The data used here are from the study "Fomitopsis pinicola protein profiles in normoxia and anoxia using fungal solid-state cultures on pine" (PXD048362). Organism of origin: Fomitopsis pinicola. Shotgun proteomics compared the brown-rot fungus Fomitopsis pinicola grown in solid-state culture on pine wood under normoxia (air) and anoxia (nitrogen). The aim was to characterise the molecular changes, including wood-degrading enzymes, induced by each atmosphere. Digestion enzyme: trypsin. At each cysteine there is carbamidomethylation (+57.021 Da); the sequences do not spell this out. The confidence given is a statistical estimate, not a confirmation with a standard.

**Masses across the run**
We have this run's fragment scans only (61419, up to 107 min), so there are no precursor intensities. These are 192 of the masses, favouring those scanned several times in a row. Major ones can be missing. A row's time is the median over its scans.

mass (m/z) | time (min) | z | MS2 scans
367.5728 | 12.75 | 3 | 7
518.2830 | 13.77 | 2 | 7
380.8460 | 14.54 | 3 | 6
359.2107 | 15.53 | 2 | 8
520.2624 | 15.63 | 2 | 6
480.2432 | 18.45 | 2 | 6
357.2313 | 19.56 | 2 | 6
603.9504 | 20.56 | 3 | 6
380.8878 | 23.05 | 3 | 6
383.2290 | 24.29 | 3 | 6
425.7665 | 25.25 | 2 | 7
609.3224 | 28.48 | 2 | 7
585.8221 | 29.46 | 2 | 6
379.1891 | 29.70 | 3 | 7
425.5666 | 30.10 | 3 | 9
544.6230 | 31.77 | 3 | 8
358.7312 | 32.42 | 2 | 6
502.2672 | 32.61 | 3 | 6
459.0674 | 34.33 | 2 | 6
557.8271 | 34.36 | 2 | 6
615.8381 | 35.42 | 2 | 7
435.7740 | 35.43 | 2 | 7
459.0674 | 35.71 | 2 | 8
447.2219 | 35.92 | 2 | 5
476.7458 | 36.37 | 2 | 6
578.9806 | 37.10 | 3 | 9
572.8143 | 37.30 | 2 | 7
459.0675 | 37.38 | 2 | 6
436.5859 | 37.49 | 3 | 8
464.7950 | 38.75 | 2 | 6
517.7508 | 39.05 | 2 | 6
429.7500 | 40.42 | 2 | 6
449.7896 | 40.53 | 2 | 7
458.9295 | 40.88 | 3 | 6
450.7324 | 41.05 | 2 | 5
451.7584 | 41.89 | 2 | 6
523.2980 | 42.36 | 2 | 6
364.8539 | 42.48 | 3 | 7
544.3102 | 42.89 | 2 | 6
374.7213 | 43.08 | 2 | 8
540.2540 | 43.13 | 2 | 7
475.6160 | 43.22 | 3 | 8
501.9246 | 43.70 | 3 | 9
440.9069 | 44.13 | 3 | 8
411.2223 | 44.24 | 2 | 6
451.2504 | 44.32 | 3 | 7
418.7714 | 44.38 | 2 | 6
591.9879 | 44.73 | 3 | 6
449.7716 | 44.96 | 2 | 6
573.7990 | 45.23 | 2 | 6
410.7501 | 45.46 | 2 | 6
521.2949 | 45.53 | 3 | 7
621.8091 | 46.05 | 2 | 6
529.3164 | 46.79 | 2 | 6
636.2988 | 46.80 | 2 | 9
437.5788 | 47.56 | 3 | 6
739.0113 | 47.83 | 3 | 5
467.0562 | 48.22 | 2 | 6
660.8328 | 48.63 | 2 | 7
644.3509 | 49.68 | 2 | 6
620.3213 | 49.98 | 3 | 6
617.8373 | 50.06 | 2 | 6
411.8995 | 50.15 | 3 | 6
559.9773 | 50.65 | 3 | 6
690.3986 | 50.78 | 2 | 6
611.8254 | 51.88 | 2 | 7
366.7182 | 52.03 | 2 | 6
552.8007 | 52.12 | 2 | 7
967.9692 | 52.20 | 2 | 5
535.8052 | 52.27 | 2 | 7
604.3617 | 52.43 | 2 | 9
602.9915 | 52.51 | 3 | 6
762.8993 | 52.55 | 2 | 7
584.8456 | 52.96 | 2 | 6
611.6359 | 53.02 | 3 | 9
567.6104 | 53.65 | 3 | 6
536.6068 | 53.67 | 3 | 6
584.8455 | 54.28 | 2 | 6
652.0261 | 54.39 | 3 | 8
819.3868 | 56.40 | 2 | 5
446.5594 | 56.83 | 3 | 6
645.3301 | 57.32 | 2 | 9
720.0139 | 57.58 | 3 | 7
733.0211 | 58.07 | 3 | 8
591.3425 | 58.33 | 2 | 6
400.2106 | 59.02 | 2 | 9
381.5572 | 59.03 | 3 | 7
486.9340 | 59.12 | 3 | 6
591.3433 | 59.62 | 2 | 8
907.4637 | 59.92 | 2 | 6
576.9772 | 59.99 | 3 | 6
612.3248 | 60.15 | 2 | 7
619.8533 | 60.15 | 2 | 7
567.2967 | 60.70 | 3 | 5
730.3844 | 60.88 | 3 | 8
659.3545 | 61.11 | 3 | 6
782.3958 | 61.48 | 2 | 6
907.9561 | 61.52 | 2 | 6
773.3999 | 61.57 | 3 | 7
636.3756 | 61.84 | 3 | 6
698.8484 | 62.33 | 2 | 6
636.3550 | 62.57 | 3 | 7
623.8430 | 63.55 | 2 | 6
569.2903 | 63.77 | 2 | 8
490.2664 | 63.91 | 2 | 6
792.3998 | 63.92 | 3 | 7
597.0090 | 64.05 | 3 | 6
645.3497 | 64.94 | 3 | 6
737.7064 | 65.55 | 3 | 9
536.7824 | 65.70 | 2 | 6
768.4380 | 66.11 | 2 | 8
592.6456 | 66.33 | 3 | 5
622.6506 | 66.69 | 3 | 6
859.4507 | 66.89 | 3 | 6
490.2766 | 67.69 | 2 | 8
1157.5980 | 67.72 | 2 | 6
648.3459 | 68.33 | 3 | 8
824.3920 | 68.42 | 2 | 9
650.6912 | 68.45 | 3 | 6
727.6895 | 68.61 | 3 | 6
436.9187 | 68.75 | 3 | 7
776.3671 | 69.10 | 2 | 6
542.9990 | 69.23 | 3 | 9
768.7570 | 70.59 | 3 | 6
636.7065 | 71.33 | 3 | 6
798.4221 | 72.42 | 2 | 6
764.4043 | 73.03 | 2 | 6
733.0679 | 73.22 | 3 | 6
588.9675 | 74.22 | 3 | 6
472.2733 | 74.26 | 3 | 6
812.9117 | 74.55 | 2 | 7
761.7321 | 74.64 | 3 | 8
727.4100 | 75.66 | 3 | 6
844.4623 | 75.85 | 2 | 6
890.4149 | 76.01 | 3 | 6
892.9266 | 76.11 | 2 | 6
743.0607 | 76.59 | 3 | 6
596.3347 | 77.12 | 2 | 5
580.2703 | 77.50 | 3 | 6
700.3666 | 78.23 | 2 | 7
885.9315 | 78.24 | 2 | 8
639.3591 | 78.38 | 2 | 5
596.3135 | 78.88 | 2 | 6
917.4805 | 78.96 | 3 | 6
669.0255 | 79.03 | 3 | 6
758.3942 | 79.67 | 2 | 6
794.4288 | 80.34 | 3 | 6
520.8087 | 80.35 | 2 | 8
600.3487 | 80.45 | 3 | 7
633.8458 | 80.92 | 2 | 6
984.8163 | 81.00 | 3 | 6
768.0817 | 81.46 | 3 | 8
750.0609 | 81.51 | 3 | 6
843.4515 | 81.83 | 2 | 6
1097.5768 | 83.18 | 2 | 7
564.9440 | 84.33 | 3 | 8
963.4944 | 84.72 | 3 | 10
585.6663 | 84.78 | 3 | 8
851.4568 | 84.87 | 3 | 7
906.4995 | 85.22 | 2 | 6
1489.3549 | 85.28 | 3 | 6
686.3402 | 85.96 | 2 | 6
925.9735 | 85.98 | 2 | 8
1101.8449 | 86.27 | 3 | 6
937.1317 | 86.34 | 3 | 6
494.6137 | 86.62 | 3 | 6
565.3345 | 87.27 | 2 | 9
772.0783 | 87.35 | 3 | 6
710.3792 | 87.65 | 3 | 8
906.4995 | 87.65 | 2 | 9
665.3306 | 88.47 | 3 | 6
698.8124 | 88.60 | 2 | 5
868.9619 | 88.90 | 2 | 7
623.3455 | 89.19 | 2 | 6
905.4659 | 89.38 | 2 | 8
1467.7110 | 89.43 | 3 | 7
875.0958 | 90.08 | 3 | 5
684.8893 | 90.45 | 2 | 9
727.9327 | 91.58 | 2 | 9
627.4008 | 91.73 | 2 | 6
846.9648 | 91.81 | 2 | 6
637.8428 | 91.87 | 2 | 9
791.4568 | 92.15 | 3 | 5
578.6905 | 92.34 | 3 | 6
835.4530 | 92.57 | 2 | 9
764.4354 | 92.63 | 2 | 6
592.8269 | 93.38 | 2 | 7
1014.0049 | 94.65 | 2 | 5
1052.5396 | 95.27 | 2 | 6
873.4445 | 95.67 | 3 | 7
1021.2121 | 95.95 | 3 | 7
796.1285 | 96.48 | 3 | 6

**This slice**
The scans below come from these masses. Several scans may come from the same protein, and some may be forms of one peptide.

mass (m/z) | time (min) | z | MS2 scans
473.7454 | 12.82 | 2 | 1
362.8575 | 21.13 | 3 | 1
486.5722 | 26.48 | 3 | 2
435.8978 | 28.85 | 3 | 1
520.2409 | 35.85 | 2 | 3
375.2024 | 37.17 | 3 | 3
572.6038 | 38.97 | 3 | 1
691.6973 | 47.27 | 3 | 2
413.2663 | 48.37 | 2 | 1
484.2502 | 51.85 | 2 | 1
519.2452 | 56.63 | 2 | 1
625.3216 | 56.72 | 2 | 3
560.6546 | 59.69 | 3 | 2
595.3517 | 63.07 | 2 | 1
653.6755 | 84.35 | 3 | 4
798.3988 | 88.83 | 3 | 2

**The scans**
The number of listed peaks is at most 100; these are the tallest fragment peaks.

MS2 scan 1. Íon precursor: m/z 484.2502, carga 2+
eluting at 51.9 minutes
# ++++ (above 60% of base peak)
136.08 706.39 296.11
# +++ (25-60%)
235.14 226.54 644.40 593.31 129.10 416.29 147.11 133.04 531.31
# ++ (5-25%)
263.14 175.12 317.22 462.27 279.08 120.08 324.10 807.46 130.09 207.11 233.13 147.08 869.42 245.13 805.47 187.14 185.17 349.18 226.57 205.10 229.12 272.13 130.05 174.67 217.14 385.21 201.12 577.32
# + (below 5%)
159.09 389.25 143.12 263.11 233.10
Call: CYLDVGLK [secure]
Source protein: Large ribosomal subunit protein uL18 C-terminal eukaryotes domain-containing protein (FOMPIDRAFT_1022326, S8EHU1, Fomitopsis schrenkii)
Marked peaks: y1 147.11 | y3 317.22 | y4 416.29 | y5 531.31 | y6 644.40 | y7 807.46 | b2 324.10 | y1-H2O 129.10 | y1-NH3 130.09 | a1 133.04 | a2 296.11 | internal-LD-CO 201.12 | internal-LD 229.12 | internal-DVG 272.13 | internal-LDVG 385.21 | immonium Y 136.08
Further peaks fit a co-eluting peptide: YVLMLSSR [z=2] - y1 175.12 | b2 263.14 | y3 349.18 | y4 462.27 | y5 593.31 | y6 706.39 | y7 805.47

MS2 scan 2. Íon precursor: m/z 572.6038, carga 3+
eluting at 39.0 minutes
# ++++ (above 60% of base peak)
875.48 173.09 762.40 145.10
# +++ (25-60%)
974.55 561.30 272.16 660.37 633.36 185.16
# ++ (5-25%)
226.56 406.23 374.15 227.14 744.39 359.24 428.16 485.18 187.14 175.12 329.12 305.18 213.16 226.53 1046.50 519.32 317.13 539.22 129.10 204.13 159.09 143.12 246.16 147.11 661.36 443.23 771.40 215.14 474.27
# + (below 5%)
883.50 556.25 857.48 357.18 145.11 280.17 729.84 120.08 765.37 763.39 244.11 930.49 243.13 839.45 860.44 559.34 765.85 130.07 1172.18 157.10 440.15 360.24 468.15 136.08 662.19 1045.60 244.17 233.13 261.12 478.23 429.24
Call: WATEEVDNPDLRDR [probable]
Source protein: AP complex subunit beta (FOMPIDRAFT_1034013, S8EPG5, Fomitopsis schrenkii)
Marked peaks: y1 175.12 | y4 559.34 | y4 2+ 280.17 | y7 2+ 443.23 | y12 2+ 729.84 | y13 2+ 765.37 | immonium W 159.09

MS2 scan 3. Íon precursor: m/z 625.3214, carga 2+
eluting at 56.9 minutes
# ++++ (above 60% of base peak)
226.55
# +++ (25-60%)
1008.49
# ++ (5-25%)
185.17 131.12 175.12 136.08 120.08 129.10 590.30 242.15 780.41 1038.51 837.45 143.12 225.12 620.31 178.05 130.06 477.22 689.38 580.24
Call: LQGDFVLCAAR [secure]
Source protein: Large ribosomal subunit protein uL18 C-terminal eukaryotes domain-containing protein (FOMPIDRAFT_1022326, S8EHU1, Fomitopsis schrenkii)
Marked peaks: y1 175.12 | y4 477.22 | y5 590.30 | y6 689.38 | y9 1008.49 | b2 242.15 | b2-NH3 225.12 | immonium F 120.08

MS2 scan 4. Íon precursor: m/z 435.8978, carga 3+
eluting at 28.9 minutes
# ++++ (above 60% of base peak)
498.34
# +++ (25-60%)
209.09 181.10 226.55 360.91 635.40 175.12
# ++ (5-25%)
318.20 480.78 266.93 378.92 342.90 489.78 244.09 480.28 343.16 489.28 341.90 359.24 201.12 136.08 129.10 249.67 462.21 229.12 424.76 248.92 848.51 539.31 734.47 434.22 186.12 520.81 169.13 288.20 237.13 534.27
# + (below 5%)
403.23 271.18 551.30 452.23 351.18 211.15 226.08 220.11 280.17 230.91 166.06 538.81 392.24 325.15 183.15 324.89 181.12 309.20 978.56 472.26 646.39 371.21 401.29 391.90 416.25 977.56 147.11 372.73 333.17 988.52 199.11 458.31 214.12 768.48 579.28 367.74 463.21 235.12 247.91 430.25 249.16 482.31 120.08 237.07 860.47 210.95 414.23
Call: SSGPEVQYVALR [uncertain]
Source protein: AP complex subunit beta (FOMPIDRAFT_1034013, S8EPG5, Fomitopsis schrenkii), if the peptide is right
Marked peaks: y1 175.12 | y2 288.20 | y3 359.24 | y4 458.31 | y7 848.51 | y7 2+ 424.76 | y8 977.56 | y8 2+ 489.28 | y2-NH3 271.18 | y7-NH3 2+ 416.25 | y8-H2O 2+ 480.28 | immonium Y 136.08 | y8 2+ M+1 489.78 | y8 M+1 978.56

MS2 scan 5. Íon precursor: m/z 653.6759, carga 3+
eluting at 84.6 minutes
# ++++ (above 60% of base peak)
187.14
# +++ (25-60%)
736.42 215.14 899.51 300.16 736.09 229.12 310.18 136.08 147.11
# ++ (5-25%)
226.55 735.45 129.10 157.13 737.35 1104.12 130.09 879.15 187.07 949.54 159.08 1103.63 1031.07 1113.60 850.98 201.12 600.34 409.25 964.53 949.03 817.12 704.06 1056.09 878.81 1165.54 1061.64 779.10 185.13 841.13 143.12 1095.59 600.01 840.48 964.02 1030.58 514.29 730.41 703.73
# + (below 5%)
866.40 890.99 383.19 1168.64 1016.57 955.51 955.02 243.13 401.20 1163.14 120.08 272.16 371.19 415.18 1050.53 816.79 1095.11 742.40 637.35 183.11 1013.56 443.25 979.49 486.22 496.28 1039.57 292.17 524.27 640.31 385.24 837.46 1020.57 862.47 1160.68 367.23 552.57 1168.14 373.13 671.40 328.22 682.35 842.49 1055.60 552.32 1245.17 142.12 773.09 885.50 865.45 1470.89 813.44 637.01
Call: no peptide assigned

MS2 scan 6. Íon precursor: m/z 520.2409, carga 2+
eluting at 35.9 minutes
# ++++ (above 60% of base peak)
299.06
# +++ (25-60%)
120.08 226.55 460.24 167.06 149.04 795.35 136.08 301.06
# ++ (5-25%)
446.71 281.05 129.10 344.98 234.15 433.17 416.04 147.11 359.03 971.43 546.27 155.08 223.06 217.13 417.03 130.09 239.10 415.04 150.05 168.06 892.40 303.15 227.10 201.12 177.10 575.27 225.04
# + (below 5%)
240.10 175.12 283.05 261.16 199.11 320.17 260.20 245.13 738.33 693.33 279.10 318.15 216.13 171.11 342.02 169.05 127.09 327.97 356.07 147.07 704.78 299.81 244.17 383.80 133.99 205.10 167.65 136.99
Call: FPGYDPESK [secure]
Source protein: Large ribosomal subunit protein uL18 C-terminal eukaryotes domain-containing protein (FOMPIDRAFT_1022326, S8EHU1, Fomitopsis schrenkii)
Marked peaks: y1 147.11 | y2 234.15 | y4 460.24 | y5 575.27 | y6 738.33 | y7 795.35 | y8 892.40 | y8 2+ 446.71 | b2 245.13 | y1-H2O 129.10 | y1-NH3 130.09 | y2-H2O 216.13 | a2 217.13 | internal-PGY 318.15 | internal-PGYD 433.17 | immonium F 120.08 | immonium Y 136.08

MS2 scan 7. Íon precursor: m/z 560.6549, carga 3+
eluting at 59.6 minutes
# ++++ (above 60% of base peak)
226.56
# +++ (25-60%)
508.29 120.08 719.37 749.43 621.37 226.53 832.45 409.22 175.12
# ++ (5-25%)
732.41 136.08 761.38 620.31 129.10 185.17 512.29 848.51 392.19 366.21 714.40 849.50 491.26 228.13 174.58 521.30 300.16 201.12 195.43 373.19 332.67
Call: FTNKEVIVQIVYAR [secure]
Source protein: Large ribosomal subunit protein uL18 C-terminal eukaryotes domain-containing protein (FOMPIDRAFT_1022326, S8EHU1, Fomitopsis schrenkii)
Marked peaks: y1 175.12 | y3 409.22 | y4 508.29 | y5 621.37 | y6 749.43 | b4 491.26 | b5 620.31 | b6 719.37 | b7 832.45 | y3-NH3 392.19 | y6-NH3 732.41 | internal-VQ 228.13 | immonium F 120.08 | immonium Y 136.08

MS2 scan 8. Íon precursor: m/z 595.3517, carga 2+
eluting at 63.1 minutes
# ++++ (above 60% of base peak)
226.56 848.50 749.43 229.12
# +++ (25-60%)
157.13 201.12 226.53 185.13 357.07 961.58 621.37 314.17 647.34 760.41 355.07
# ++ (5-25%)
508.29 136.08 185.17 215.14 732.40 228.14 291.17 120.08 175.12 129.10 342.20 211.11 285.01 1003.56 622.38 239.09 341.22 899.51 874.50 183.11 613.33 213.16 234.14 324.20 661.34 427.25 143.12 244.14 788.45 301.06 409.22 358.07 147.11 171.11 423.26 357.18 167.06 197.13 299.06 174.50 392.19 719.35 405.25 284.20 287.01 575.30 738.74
Relative to scan 7, the neutral mass is about 490.25 Da lighter. Shared peaks include that scan's y1, y3, y4, y5 and y6. Shifted by that mass: that scan's b6 to 229.12 (b2 here), b7 to 342.20 (b3 here).
Call: EVIVQIVYAR [secure]
Source protein: Large ribosomal subunit protein uL18 C-terminal eukaryotes domain-containing protein (FOMPIDRAFT_1022326, S8EHU1, Fomitopsis schrenkii)
Marked peaks: y1 175.12 | y3 409.22 | y4 508.29 | y5 621.37 | y6 749.43 | y7 848.50 | y8 961.58 | b2 229.12 | b3 342.20 | y3-NH3 392.19 | y6-NH3 732.40 | b2-H2O 211.11 | b3-H2O 324.20 | b4-H2O 423.26 | a2 201.12 | internal-IVQ 341.22 | immonium Y 136.08
Further peaks fit a co-eluting peptide: AIEILGGELGSK [z=2] - y1 147.11 | b2 185.13 | y2 234.14 | y3 291.17 | b3 314.17 | b4 427.25 | y7 647.34

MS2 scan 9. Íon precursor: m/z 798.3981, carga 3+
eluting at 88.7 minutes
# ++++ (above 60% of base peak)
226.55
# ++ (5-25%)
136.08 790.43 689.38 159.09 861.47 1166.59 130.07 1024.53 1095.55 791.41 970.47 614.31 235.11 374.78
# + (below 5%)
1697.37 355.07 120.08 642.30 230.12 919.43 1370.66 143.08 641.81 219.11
Call: YGINHGLTNWAAAYATGLLCAR [probable]
Source protein: Large ribosomal subunit protein uL18 C-terminal eukaryotes domain-containing protein (FOMPIDRAFT_1022326, S8EHU1, Fomitopsis schrenkii)
Marked peaks: y6 689.38 | y7 790.43 | y8 861.47 | y9 1024.53 | y10 1095.55 | y11 1166.59 | b6 642.30 | b9 970.47 | b11 2+ 614.31 | internal-AA 143.08 | internal-ATG 230.12 | internal-AY 235.11 | immonium Y 136.08 | immonium W 159.09

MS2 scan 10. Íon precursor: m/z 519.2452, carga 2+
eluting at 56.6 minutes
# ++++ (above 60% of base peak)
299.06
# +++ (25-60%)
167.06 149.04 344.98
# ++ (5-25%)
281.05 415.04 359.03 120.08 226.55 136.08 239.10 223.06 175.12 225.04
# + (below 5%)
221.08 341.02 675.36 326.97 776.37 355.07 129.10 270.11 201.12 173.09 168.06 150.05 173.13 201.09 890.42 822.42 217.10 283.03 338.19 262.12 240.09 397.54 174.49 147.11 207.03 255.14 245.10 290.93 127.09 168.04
Call: FNSGFFYR [probable]
Source protein: Glycosyltransferase family 15 protein (FOMPIDRAFT_133816, S8G7L6, Fomitopsis schrenkii)
Marked peaks: y1 175.12 | y2 338.19 | y6 776.37 | y7 890.42 | b2 262.12 | b2-NH3 245.10 | immonium F 120.08 | immonium Y 136.08

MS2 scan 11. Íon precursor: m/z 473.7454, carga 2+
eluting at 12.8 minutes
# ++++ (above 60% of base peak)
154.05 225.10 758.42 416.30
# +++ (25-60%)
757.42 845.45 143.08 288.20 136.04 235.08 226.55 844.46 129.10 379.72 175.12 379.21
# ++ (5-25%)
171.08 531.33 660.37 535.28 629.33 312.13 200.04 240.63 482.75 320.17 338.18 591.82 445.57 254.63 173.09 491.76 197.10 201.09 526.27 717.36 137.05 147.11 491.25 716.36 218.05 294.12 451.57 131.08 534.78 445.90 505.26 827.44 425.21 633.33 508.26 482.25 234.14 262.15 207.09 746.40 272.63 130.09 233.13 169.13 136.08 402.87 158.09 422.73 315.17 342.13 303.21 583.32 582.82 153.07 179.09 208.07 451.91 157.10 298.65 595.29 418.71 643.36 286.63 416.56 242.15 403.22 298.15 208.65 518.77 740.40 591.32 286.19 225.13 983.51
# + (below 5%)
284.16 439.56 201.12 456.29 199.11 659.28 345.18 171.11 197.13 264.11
Call: AELQAAESK [probable]
Source protein: AP complex subunit beta (FOMPIDRAFT_1034013, S8EPG5, Fomitopsis schrenkii)
Marked peaks: y1 147.11 | y2 234.14 | y5 505.26 | y6 633.33 | y7 746.40 | b2 201.09 | y1-H2O 129.10 | y1-NH3 130.09 | y3-H2O 345.18 | a2 173.09
Further peaks fit a co-eluting peptide: SM[Oxidation]ISHSPEDLRK [z=3] - b2 235.08 | y2 303.21 | y3 416.30 | y4 531.33 | b6 659.28 | y5 660.37 | y6 757.42 | y7 844.46

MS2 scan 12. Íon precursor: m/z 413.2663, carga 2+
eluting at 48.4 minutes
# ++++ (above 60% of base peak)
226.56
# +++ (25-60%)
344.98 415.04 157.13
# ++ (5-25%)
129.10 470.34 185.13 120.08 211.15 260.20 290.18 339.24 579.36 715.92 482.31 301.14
Call: not identified

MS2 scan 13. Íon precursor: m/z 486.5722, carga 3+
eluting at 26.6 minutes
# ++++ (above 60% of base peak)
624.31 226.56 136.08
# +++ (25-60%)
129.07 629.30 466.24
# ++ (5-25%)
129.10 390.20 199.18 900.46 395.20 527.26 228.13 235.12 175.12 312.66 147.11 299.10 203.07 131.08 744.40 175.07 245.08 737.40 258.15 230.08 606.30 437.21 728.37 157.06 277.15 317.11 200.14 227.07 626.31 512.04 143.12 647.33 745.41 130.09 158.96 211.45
Call: GASDGGIYIPHNEK [secure]
Source protein: Large ribosomal subunit protein uL18 C-terminal eukaryotes domain-containing protein (FOMPIDRAFT_1022326, S8EHU1, Fomitopsis schrenkii)
Marked peaks: y1 147.11 | y3 390.20 | y4 527.26 | y5 624.31 | y5 2+ 312.66 | y6 737.40 | y7 900.46 | b2 129.07 | y1-H2O 129.10 | y1-NH3 130.09 | y2-H2O 258.15 | y5-H2O 606.30 | internal-SD-CO 175.07 | internal-SD 203.07 | internal-GGI 228.13 | internal-DGG 230.08 | internal-PH 235.12 | internal-IY 277.15 | internal-SDGG 317.11 | immonium Y 136.08

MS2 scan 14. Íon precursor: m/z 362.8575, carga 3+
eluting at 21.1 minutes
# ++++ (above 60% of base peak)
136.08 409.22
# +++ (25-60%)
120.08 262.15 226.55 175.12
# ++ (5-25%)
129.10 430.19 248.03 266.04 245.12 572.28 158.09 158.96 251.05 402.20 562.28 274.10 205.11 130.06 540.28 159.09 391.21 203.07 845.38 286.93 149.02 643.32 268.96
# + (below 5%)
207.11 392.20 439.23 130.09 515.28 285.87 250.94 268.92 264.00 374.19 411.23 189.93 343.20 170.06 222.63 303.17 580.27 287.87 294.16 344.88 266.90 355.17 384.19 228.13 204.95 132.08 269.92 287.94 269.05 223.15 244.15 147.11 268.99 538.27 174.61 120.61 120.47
Call: IKSDAYFSR [secure]
Source protein: Large ribosomal subunit protein uL18 C-terminal eukaryotes domain-containing protein (FOMPIDRAFT_1022326, S8EHU1, Fomitopsis schrenkii)
Marked peaks: y1 175.12 | y2 262.15 | y3 409.22 | y3 2+ 205.11 | y4 572.28 | y5 643.32 | y7 845.38 | b4 2+ 222.63 | b5 515.28 | y1-NH3 158.09 | y2-NH3 245.12 | y3-H2O 391.21 | y3-NH3 392.20 | internal-SD 203.07 | internal-SDA 274.10 | internal-KSDA 402.20 | immonium F 120.08 | immonium Y 136.08

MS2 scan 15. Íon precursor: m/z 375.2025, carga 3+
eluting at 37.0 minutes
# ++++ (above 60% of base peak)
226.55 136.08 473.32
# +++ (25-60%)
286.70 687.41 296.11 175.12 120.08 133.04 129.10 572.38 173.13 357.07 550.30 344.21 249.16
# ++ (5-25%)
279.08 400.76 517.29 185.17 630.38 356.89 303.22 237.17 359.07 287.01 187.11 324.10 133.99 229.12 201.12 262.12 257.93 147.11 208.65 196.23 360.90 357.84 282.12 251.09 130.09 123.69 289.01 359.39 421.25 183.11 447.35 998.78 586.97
Relative to scan 1, this peptide measures about 156.10 Da heavier. Shared peaks include that scan's b2. Shifted by that mass: that scan's y1 to 303.22 (y2 here), y3 to 473.32 (y4 here), y4 to 572.38 (y5 here), y5 to 687.41 (y6 here).
Call: CYLDVGLKR [secure]
Source protein: Large ribosomal subunit protein uL18 C-terminal eukaryotes domain-containing protein (FOMPIDRAFT_1022326, S8EHU1, Fomitopsis schrenkii)
Marked peaks: y1 175.12 | y2 303.22 | y3 2+ 208.65 | y4 473.32 | y4 2+ 237.17 | y5 572.38 | y5 2+ 286.70 | y6 687.41 | y6 2+ 344.21 | y7 2+ 400.76 | b2 324.10 | a1 133.04 | a2 296.11 | internal-LD-CO 201.12 | internal-LD 229.12 | immonium Y 136.08

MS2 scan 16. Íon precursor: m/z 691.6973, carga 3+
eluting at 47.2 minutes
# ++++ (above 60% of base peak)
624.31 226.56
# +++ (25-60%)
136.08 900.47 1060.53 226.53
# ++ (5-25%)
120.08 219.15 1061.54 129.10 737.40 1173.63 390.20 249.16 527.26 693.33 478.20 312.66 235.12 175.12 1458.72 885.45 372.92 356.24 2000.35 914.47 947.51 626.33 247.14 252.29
Relative to scan 13, the neutral mass is about 615.38 Da heavier. The peaks in common include scan 13's y3, y4, y5, y5 2+, y6 and y7.
Call: VFGALKGASDGGIYIPHNEK [probable]
Source protein: Large ribosomal subunit protein uL18 C-terminal eukaryotes domain-containing protein (FOMPIDRAFT_1022326, S8EHU1, Fomitopsis schrenkii)
Marked peaks: y3 390.20 | y4 527.26 | y5 624.31 | y5 2+ 312.66 | y6 737.40 | y7 900.47 | y17 2+ 885.45 | b2 247.14 | b12 1060.53 | b13 1173.63 | y1-H2O 129.10 | a2 219.15 | internal-PH 235.12 | internal-PHNE 478.20 | immonium F 120.08 | immonium Y 136.08

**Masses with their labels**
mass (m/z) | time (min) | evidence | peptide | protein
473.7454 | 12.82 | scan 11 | AELQAAESK | AP complex subunit beta (S8EPG5)
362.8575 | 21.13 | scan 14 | IKSDAYFSR | Large ribosomal subunit protein uL18 C-terminal eukaryotes domain-containing protein (S8EHU1)
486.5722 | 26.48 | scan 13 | GASDGGIYIPHNEK | Large ribosomal subunit protein uL18 C-terminal eukaryotes domain-containing protein (S8EHU1)
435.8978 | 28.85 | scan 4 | SSGPEVQYVALR (uncertain) | AP complex subunit beta (S8EPG5), if the peptide is right
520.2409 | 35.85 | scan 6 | FPGYDPESK | Large ribosomal subunit protein uL18 C-terminal eukaryotes domain-containing protein (S8EHU1)
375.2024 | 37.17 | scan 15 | CYLDVGLKR | Large ribosomal subunit protein uL18 C-terminal eukaryotes domain-containing protein (S8EHU1)
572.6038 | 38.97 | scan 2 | WATEEVDNPDLRDR | AP complex subunit beta (S8EPG5)
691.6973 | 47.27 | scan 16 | VFGALKGASDGGIYIPHNEK | Large ribosomal subunit protein uL18 C-terminal eukaryotes domain-containing protein (S8EHU1)
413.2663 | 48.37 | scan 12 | no label | -
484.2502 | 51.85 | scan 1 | CYLDVGLK | Large ribosomal subunit protein uL18 C-terminal eukaryotes domain-containing protein (S8EHU1)
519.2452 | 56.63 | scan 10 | FNSGFFYR | Glycosyltransferase family 15 protein (S8G7L6)
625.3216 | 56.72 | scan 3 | LQGDFVLCAAR | Large ribosomal subunit protein uL18 C-terminal eukaryotes domain-containing protein (S8EHU1)
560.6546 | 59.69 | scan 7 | FTNKEVIVQIVYAR | Large ribosomal subunit protein uL18 C-terminal eukaryotes domain-containing protein (S8EHU1)
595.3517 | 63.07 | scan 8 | EVIVQIVYAR | Large ribosomal subunit protein uL18 C-terminal eukaryotes domain-containing protein (S8EHU1)
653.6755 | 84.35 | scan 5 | no label | -
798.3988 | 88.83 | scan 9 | YGINHGLTNWAAAYATGLLCAR | Large ribosomal subunit protein uL18 C-terminal eukaryotes domain-containing protein (S8EHU1)

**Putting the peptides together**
- Scans 1, 3, 6, 7, 8, 9, 13, 14, 15 and 16: 10 peptides of Large ribosomal subunit protein uL18 C-terminal eukaryotes domain-containing protein (FOMPIDRAFT_1022326, S8EHU1, Fomitopsis schrenkii). These scans cover residues 7-15, 55-79, 86-107, 146-154, 161-180 and 182-190 of its 300 residues.
- Scans 2 and 11: 2 peptides of AP complex subunit beta (FOMPIDRAFT_1034013, S8EPG5, Fomitopsis schrenkii). These scans cover residues 22-30 and 516-529 of its 730 residues. Scan 4 may belong here too.